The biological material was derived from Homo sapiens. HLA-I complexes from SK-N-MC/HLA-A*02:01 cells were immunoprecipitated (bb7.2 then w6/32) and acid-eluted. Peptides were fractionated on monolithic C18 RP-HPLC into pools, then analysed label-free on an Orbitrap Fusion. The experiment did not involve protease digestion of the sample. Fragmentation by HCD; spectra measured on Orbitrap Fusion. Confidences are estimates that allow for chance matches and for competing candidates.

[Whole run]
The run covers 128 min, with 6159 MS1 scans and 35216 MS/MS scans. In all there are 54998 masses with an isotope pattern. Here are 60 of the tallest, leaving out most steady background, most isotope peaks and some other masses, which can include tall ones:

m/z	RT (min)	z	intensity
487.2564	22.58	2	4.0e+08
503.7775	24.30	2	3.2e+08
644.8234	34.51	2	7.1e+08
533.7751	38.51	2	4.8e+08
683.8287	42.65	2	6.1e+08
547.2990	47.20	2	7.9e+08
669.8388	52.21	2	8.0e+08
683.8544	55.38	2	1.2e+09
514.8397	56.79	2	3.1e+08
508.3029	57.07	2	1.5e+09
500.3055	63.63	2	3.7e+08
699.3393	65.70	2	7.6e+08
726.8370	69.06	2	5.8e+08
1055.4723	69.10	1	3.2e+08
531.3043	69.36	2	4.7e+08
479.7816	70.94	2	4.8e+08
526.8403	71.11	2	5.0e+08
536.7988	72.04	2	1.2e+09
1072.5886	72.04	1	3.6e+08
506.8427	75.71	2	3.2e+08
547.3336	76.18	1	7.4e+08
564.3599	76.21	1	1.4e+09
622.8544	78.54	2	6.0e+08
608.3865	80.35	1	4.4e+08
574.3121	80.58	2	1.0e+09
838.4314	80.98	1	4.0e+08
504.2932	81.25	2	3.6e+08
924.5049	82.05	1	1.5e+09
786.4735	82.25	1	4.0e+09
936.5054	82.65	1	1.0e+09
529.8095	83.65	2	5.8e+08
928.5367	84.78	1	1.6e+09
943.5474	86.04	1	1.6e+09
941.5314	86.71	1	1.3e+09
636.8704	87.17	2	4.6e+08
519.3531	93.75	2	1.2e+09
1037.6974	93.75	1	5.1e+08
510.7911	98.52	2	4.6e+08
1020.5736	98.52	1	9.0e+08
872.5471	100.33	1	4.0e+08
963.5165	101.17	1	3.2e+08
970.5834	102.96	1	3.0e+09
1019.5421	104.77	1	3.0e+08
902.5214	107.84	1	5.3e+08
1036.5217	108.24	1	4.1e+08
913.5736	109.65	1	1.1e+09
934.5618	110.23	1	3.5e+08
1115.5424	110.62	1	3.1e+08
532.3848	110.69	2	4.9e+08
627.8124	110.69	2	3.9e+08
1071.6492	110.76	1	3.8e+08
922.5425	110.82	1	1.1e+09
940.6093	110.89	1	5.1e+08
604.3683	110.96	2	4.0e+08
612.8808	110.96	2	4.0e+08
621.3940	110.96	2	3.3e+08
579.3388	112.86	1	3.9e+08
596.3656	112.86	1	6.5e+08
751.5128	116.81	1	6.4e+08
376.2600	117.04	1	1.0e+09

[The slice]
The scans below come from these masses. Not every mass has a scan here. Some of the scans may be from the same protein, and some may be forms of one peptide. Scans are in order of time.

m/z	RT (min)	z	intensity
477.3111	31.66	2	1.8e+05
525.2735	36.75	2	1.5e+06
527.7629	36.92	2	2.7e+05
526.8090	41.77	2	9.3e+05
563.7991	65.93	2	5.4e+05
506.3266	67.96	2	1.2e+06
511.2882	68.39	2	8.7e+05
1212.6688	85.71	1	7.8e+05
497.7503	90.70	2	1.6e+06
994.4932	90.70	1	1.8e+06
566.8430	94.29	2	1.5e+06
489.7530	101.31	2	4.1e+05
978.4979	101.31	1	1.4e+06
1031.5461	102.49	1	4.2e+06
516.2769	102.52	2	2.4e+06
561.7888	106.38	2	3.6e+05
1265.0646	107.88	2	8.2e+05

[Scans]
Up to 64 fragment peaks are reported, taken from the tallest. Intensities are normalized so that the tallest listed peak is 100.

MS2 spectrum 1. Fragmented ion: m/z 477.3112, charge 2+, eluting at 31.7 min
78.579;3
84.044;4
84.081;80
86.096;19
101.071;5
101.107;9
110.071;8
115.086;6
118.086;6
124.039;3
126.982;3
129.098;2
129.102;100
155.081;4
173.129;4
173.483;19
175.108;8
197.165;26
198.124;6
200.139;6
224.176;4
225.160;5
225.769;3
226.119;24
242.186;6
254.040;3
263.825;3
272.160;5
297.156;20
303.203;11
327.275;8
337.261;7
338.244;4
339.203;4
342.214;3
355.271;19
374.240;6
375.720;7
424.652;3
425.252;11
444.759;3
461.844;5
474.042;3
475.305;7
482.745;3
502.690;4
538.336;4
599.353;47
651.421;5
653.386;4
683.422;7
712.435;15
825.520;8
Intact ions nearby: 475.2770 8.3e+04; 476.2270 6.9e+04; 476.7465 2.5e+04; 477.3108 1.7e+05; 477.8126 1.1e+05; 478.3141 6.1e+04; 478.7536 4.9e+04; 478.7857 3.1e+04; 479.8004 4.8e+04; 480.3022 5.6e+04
Assignment: KIIPQAKGV (0.99)
Matched peaks: {"Imm-Q-NH3": 84.044, "Imm-K-NH3": 84.081, "Imm-L/I": 86.096, "Imm-Q": 101.071, "a1": 101.107, "y1": 118.086, "y2": 175.108, "b2-H2O": 224.176, "b2-NH3": 225.160, "b2": 242.186, "internal-PQA": 297.156, "y3": 303.203, "a3": 327.275, "b3-H2O": 337.261, "b3-NH3": 338.244, "internal-IPQ": 339.203, "b3": 355.271, "y4": 374.240, "internal-PQAK": 425.252, "y6": 599.353, "b6": 651.421, "y7": 712.435, "y8": 825.520}

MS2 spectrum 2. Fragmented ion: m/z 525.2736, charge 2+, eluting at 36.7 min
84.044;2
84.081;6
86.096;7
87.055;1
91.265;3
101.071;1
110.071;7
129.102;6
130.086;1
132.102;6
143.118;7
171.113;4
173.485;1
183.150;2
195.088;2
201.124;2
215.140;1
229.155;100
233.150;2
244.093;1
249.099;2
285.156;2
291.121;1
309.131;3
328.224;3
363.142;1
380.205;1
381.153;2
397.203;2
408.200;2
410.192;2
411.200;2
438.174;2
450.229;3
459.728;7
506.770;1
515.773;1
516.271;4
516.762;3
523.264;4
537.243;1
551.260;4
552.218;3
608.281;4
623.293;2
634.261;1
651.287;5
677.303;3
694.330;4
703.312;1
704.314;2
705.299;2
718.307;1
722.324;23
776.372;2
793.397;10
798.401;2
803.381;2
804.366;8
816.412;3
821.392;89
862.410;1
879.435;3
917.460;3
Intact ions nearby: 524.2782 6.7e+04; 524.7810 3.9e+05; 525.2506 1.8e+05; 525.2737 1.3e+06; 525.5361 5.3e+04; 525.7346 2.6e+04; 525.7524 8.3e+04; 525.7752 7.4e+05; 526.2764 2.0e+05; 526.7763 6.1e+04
Assignment: AVNEHGNVPL (0.99)
Matched peaks: {"Imm-E-H2O": 84.044, "Imm-L/I": 86.096, "Imm-N": 87.055, "Imm-H": 110.071, "y1": 132.102, "a2": 143.118, "b2": 171.113, "internal-HG": 195.088, "y2": 229.155, "internal-NE": 244.093, "b3": 285.156, "internal-HGN": 309.131, "y3": 328.224, "internal-NEH-H2O": 363.142, "internal-NEH": 381.153, "internal-HGNV": 408.200, "b8^2": 411.200, "internal-NEHG": 438.174, "b9^2": 459.728, "p-H2O^2": 516.271, "p-NH3^2": 516.762, "a5": 523.264, "b5": 551.260, "b6": 608.281, "a7": 694.330, "b7-H2O": 704.314, "b7-NH3": 705.299, "b7": 722.324, "a8": 793.397, "b8-H2O": 803.381, "b8-NH3": 804.366, "b8": 821.392, "y8-NH3": 862.410, "y8": 879.435}

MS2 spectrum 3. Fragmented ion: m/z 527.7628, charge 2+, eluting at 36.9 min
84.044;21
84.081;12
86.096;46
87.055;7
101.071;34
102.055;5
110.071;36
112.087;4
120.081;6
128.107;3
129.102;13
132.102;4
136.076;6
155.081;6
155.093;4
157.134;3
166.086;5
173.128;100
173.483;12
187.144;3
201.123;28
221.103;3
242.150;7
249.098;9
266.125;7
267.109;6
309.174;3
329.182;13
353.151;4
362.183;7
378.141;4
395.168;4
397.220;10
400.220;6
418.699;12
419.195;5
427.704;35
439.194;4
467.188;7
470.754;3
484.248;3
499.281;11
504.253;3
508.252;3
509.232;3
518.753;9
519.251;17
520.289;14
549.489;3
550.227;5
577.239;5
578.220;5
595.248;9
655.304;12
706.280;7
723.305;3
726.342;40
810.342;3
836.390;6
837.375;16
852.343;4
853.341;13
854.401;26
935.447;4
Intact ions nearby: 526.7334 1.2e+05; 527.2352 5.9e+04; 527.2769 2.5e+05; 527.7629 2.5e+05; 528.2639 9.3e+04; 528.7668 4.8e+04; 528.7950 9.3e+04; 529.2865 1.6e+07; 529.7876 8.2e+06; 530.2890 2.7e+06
Assignment: SLQAEEHQL (0.99)
Matched peaks: {"Imm-E-H2O": 84.044, "Imm-L/I": 86.096, "Imm-Q": 101.071, "Imm-E": 102.055, "Imm-H": 110.071, "y1": 132.102, "a2": 173.128, "b2": 201.123, "y2-H2O": 242.150, "internal-EH-H2O": 249.098, "internal-HQ": 266.125, "internal-EH": 267.109, "b3": 329.182, "internal-EHQ": 395.168, "y3": 397.220, "b4": 400.220, "y7-H2O^2": 418.699, "y7-NH3^2": 419.195, "y7^2": 427.704, "internal-AEEH": 467.188, "y8^2": 484.248, "y4-H2O": 508.252, "y4-NH3": 509.232, "p-H2O^2": 518.753, "p-NH3^2": 519.251, "y5": 655.304, "y6": 726.342, "y7-H2O": 836.390, "y7-NH3": 837.375, "y7": 854.401}

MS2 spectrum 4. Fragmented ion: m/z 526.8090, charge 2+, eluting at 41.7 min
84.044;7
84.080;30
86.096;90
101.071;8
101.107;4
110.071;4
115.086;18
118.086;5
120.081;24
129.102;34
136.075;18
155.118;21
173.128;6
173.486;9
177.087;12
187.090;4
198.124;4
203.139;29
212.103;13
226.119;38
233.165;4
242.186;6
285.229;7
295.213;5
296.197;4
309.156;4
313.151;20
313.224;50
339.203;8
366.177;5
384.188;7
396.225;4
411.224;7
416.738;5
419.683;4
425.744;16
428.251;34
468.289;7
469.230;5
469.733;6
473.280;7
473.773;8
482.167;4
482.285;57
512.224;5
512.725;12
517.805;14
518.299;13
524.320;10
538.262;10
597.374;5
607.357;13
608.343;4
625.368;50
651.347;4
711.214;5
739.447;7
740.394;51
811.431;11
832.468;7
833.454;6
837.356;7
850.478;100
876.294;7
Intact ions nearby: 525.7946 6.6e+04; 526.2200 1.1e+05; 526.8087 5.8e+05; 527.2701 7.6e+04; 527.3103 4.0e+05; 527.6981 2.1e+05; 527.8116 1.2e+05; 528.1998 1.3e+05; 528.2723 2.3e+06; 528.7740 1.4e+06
Assignment: KIAPNTPQLA (0.99)
Matched peaks: {"Imm-Q-NH3": 84.044, "Imm-K-NH3": 84.080, "Imm-L/I": 86.096, "Imm-Q": 101.071, "a1": 101.107, "internal-PQ-CO": 198.124, "y2": 203.139, "internal-PN": 212.103, "internal-PQ": 226.119, "b2": 242.186, "a3": 285.229, "b3-H2O": 295.213, "b3-NH3": 296.197, "internal-PNT": 313.151, "b3": 313.224, "internal-PQL": 339.203, "internal-APNT": 384.188, "internal-IAPN": 396.225, "y4-NH3": 411.224, "b8-H2O^2": 416.738, "b8^2": 425.744, "y4": 428.251, "b9-H2O^2": 473.280, "b9-NH3^2": 473.773, "b9^2": 482.285, "p-H2O^2": 517.805, "p-NH3^2": 518.299, "b5": 524.320, "internal-PNTPQ": 538.262, "a6": 597.374, "b6-H2O": 607.357, "b6-NH3": 608.343, "b6": 625.368, "internal-PNTPQL": 651.347, "y7": 740.394, "y8": 811.431, "b8-H2O": 832.468, "b8-NH3": 833.454, "b8": 850.478}

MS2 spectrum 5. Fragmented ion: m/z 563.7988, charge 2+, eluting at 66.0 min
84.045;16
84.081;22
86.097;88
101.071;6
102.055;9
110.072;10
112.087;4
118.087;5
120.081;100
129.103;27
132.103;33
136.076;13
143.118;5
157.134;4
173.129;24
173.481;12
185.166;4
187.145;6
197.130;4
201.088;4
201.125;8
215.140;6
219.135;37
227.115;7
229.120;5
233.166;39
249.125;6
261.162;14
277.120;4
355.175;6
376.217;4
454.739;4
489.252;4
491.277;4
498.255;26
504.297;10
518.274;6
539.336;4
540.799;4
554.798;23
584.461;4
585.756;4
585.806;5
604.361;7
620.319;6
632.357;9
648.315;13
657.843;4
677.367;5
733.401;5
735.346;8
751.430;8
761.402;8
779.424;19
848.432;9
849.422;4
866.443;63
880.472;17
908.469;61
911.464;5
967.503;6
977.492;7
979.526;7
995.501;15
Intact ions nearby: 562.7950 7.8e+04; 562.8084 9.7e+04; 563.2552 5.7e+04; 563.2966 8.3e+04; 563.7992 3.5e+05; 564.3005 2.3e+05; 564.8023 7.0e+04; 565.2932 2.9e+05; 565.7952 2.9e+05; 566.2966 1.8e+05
Assignment: FLSRQFESL (0.99)
Matched peaks: {"Imm-E-H2O": 84.045, "Imm-L/I": 86.097, "Imm-Q": 101.071, "Imm-E": 102.055, "Imm-R-NH3": 112.087, "Imm-F": 120.081, "y1": 132.103, "y2-H2O": 201.125, "y2": 219.135, "a2": 233.166, "internal-FE-CO": 249.125, "b2": 261.162, "internal-FE": 277.120, "b7^2": 454.739, "b8-H2O^2": 489.252, "b8^2": 498.255, "b4": 504.297, "p-H2O^2": 554.798, "a5": 604.361, "b5": 632.357, "a6": 751.430, "b6": 779.424, "y7-H2O": 848.432, "y7-NH3": 849.422, "y7": 866.443, "a7": 880.472, "b7": 908.469, "a8": 967.503, "b8-H2O": 977.492, "y8": 979.526, "b8": 995.501}

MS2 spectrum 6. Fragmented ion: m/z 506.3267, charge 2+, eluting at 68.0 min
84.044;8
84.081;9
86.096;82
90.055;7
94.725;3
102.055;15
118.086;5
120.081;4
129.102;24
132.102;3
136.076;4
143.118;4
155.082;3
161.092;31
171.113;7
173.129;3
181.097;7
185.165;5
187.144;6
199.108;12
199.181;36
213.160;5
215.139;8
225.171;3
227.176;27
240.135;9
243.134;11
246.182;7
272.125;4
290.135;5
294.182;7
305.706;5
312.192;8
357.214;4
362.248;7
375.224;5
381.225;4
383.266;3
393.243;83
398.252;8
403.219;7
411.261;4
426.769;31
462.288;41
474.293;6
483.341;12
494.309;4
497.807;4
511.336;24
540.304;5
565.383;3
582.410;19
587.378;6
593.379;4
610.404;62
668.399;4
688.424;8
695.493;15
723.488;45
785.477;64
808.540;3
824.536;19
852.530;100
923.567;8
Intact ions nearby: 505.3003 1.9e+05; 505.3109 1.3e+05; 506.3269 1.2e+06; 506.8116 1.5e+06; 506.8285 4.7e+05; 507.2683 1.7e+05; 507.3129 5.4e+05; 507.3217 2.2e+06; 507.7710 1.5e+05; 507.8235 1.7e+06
Assignment: LLPTIVEKV (0.99)
Matched peaks: {"Imm-E-H2O": 84.044, "Imm-K-NH3": 84.081, "Imm-L/I": 86.096, "Imm-E": 102.055, "y1": 118.086, "a2": 199.181, "b2": 227.176, "y2": 246.182, "internal-LPT-H2O": 294.182, "internal-LPT": 312.192, "y3-H2O": 357.214, "y3": 375.224, "y7^2": 393.243, "internal-PTIV": 411.261, "y4": 474.293, "internal-PTIVE": 540.304, "y5": 587.378, "internal-PTIVEK": 668.399, "y6": 688.424, "y7": 785.477}
Further peaks fit a co-eluting peptide: RLQLVLEAA, charge 2, m/z 506.81; its peaks: y1 90.055, y2 161.092, y3 290.135, b3 398.252, y4 403.219, b4 511.336, b5 610.404, b6 723.488, b7 852.530, b8 923.567

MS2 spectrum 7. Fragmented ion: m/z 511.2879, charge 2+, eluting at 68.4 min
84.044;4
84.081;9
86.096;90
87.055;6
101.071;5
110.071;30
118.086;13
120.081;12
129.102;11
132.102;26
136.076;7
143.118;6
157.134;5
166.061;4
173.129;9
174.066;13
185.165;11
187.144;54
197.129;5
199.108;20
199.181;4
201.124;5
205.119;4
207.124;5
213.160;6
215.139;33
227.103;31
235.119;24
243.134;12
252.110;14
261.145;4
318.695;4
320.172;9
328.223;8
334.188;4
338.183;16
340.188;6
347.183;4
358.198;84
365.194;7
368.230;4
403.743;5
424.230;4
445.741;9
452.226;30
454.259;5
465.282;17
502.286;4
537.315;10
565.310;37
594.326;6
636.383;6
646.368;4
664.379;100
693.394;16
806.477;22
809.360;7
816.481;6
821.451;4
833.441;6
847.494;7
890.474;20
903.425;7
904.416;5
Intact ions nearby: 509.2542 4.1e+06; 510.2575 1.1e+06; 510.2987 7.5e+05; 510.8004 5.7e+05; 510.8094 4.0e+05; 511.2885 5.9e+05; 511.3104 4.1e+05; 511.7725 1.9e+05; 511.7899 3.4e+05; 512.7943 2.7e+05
Assignment: SLHNIVPEI (0.99)
Matched peaks: {"Imm-E-H2O": 84.044, "Imm-L/I": 86.096, "Imm-N": 87.055, "Imm-H": 110.071, "y1": 132.102, "a2": 173.129, "internal-IV-CO": 185.165, "internal-VP": 197.129, "internal-PE-CO": 199.108, "b2": 201.124, "internal-IV": 213.160, "internal-PE": 227.103, "y2-H2O": 243.134, "internal-HN": 252.110, "y2": 261.145, "b3-H2O": 320.172, "b3": 338.183, "y3-H2O": 340.188, "y3": 358.198, "internal-LHN": 365.194, "a4": 424.230, "b8^2": 445.741, "b4": 452.226, "p-H2O^2": 502.286, "a5": 537.315, "b5": 565.310, "a6": 636.383, "b6-H2O": 646.368, "b6": 664.379, "y7": 821.451, "b8": 890.474}
Further peaks fit a co-eluting peptide: TLLVEIHPV, charge 2, m/z 510.81; its peaks: y1 118.086, b2 215.139, b3 328.223, y4 465.282, y5 594.326, y6 693.394, b7 806.477

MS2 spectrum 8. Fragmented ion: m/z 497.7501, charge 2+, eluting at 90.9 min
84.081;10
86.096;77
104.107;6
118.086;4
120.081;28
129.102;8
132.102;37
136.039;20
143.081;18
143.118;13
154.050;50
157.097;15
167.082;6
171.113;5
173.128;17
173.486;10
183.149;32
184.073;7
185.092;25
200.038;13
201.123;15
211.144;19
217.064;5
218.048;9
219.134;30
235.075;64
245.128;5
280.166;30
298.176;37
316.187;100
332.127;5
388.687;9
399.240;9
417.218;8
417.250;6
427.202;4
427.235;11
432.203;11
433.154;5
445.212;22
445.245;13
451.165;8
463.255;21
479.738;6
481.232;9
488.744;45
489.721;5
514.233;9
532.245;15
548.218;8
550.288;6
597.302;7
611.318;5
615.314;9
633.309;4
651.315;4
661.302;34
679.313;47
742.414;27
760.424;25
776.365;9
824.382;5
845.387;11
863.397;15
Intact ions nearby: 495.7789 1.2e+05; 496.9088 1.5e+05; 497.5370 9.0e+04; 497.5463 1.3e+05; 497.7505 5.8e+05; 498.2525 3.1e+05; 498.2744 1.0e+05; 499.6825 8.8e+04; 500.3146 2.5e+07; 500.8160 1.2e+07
Assignment: SM(ox)PLSFPSL (0.99)
Matched peaks: {"Imm-L/I": 86.096, "Imm-F": 120.081, "y1": 132.102, "internal-PS-CO": 157.097, "internal-PS-H2O": 167.082, "internal-PL-CO": 183.149, "internal-PS": 185.092, "y2-H2O": 201.123, "internal-PL": 211.144, "b2-H2O": 217.064, "y2": 219.134, "b2": 235.075, "internal-FP": 245.128, "y3-H2O": 298.176, "y3": 316.187, "b3": 332.127, "a4": 417.218, "b4-H2O": 427.202, "b4": 445.212, "y4-H2O": 445.245, "y4": 463.255, "p-H2O^2": 488.744, "b5-H2O": 514.233, "b5": 532.245, "y5": 550.288, "b6-CH4SO": 615.314, "a6": 651.315, "b6-H2O": 661.302, "b6": 679.313, "y7-H2O": 742.414, "y7": 760.424, "b7": 776.365, "b8-H2O": 845.387, "b8": 863.397}

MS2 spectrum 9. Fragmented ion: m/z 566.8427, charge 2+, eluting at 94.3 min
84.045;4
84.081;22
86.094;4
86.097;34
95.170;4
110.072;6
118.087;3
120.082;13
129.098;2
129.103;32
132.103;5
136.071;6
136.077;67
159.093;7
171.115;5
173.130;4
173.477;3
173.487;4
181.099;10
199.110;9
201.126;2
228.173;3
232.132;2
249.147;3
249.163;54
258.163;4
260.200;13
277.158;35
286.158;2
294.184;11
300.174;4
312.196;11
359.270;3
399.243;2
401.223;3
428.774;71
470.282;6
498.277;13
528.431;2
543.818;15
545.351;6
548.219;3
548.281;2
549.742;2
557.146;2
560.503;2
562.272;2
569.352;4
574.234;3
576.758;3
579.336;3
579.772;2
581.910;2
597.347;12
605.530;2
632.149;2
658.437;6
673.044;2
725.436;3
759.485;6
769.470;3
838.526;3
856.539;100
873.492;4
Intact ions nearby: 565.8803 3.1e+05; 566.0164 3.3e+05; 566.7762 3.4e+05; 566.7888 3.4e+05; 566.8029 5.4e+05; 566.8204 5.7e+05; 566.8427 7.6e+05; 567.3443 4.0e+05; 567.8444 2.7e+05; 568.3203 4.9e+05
Assignment: YLPTLWVKL (0.99)
Matched peaks: {"Imm-K-NH3": 84.081, "Imm-L/I": 86.097, "y1": 132.103, "Imm-Y": 136.077, "Imm-W": 159.093, "internal-PT-CO": 171.115, "internal-PT-H2O": 181.099, "internal-PT": 199.110, "internal-VK": 228.173, "a2": 249.163, "internal-WV-CO": 258.163, "y2": 260.200, "b2": 277.158, "internal-WV": 286.158, "internal-LPT-H2O": 294.184, "internal-LW": 300.174, "internal-LPT": 312.196, "y3": 359.270, "internal-LWV": 399.243, "internal-TLW": 401.223, "y7^2": 428.774, "internal-PTLW": 498.277, "y4": 545.351, "internal-PTLWV": 597.347, "y5": 658.437, "y6": 759.485, "y7-H2O": 838.526, "y7": 856.539, "b7": 873.492}

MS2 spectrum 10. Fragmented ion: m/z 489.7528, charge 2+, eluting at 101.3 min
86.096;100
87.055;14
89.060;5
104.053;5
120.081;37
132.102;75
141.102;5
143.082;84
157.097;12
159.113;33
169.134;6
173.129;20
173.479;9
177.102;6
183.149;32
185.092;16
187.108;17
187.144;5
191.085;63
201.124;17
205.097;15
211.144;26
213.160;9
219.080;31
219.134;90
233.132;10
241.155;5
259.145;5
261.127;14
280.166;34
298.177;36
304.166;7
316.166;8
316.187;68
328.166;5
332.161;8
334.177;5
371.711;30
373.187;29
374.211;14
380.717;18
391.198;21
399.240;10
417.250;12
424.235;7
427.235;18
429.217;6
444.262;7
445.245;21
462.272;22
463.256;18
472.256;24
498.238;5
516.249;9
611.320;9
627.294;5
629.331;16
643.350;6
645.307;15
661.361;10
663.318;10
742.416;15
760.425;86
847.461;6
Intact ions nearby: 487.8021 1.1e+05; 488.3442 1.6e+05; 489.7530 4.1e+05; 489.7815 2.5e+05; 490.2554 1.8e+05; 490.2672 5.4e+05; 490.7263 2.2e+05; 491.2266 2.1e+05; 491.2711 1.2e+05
Against scan 8, the neutral mass is about 15.99 Da lighter. The peaks in common include scan 8's y1, y2, y3, y4 and y7. Moved by the same mass: that scan's b2 to 219.080, b4 to 429.217, b5 to 516.249, b6 to 663.318.
Assignment: SMPLSFPSL (0.99)
Matched peaks: {"Imm-L/I": 86.096, "Imm-M": 104.053, "Imm-F": 120.081, "y1": 132.102, "internal-PS-CO": 157.097, "internal-PL-CO": 183.149, "internal-PS": 185.092, "a2": 191.085, "y2-H2O": 201.124, "internal-PL": 211.144, "b2": 219.080, "y2": 219.134, "y3-H2O": 298.177, "y3": 316.187, "internal-SFP": 332.161, "b4": 429.217, "y4-H2O": 445.245, "y4": 463.256, "b5-H2O": 498.238, "b5": 516.249, "internal-PLSFPS": 629.331, "b6-H2O": 645.307, "b6": 663.318, "y7-H2O": 742.416, "y7": 760.425}

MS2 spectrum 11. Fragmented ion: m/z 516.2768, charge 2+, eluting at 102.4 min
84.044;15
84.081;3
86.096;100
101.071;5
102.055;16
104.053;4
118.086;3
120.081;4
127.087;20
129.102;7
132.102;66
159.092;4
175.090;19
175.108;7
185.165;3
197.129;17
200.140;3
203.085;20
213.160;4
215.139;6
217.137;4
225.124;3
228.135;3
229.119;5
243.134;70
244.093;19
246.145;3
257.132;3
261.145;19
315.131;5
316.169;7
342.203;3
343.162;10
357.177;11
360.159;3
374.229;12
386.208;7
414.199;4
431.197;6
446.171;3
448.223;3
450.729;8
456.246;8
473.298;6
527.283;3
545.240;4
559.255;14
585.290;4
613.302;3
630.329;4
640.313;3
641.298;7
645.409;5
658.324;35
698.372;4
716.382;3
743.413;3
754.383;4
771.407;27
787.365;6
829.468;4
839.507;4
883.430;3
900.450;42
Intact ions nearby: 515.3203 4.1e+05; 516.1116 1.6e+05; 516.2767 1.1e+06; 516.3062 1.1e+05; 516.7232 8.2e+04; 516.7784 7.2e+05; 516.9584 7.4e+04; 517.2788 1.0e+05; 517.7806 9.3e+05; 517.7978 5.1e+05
Assignment: AMIDQVLEL (0.99)
Matched peaks: {"Imm-E-H2O": 84.044, "Imm-L/I": 86.096, "Imm-Q": 101.071, "Imm-E": 102.055, "Imm-M": 104.053, "y1": 132.102, "a2": 175.090, "internal-VL-CO": 185.165, "internal-QV-CO": 200.140, "b2": 203.085, "internal-VL": 213.160, "internal-QV": 228.135, "internal-ID": 229.119, "y2-H2O": 243.134, "internal-DQ": 244.093, "y2": 261.145, "b3": 316.169, "internal-VLE": 342.203, "internal-DQV": 343.162, "internal-IDQ": 357.177, "internal-MID": 360.159, "y3": 374.229, "b4": 431.197, "internal-IDQV": 456.246, "y4": 473.298, "b5": 559.255, "a6": 630.329, "b6-H2O": 640.313, "b6-NH3": 641.298, "b6": 658.324, "y6-H2O": 698.372, "y6": 716.382, "a7": 743.413, "b7-NH3": 754.383, "b7": 771.407, "y7": 829.468, "b8-NH3": 883.430, "b8": 900.450}

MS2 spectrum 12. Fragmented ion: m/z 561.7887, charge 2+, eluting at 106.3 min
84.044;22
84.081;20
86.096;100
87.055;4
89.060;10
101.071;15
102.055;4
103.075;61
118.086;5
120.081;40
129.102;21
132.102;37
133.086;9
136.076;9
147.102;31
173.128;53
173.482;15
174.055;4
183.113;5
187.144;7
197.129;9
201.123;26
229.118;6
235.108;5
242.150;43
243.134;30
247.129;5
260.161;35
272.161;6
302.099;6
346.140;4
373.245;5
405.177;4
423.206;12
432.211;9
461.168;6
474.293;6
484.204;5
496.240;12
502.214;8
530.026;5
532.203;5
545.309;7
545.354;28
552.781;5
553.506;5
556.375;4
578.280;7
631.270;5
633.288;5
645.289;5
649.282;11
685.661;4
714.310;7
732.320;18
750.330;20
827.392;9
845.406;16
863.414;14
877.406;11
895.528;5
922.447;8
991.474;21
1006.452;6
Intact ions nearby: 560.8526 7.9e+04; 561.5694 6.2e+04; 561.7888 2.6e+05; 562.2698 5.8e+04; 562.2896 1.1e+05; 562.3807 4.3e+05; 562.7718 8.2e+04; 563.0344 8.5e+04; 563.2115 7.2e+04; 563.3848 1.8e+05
Assignment: SLADDFTIQL (0.99)
Matched peaks: {"Imm-Q-NH3": 84.044, "Imm-L/I": 86.096, "Imm-Q": 101.071, "Imm-F": 120.081, "y1": 132.102, "a2": 173.128, "b2-H2O": 183.113, "b2": 201.123, "y2-H2O": 242.150, "y2-NH3": 243.134, "y2": 260.161, "b3": 272.161, "internal-ADD": 302.099, "y3": 373.245, "y4": 474.293, "b5-H2O": 484.204, "b5": 502.214, "p-H2O^2": 552.781, "b6-H2O": 631.270, "b6": 649.282, "b7-H2O": 732.320, "b7": 750.330, "b8-H2O": 845.406, "b8": 863.414, "y8": 922.447, "b9": 991.474}

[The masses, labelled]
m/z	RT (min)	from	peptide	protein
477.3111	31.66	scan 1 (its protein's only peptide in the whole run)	KIIPQAKGV	STRBP (rests on one peptide)
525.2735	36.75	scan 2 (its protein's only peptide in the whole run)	AVNEHGNVPL	ILK (rests on one peptide)
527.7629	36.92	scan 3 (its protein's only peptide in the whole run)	SLQAEEHQL	MYCN (rests on one peptide)
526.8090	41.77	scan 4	KIAPNTPQLA	NOMO1 (or a close relative)
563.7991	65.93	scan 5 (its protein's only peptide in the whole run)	FLSRQFESL	MTA2 (rests on one peptide)
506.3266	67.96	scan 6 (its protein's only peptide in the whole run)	LLPTIVEKV	PAXBP1 (rests on one peptide)
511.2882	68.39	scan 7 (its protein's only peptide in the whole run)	SLHNIVPEI	ETAA1 (rests on one peptide)
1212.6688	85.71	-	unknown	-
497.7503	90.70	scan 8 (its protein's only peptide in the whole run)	SM(ox)PLSFPSL	C14orf119 (rests on one peptide)
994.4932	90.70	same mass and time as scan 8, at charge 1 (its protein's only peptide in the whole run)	SM(ox)PLSFPSL	C14orf119 (rests on one peptide)
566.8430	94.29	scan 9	YLPTLWVKL	NOMO1 (or a close relative)
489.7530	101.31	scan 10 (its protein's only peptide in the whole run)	SMPLSFPSL	C14orf119 (rests on one peptide)
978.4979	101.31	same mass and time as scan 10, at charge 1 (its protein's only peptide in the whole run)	SMPLSFPSL	C14orf119 (rests on one peptide)
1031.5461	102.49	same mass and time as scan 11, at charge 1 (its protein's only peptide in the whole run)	AMIDQVLEL	HEXD (rests on one peptide)
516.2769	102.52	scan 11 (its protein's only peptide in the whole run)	AMIDQVLEL	HEXD (rests on one peptide)
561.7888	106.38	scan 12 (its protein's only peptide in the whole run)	SLADDFTIQL	FREM1 (rests on one peptide)
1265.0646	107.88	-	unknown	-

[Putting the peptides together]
- Scans 4 and 9: 2 peptides of BOS complex subunit NOMO1 (NOMO1, Q15155). These scans cover residues 392-401 and 1069-1077 of its 1222 residues. Each could also come from a close relative.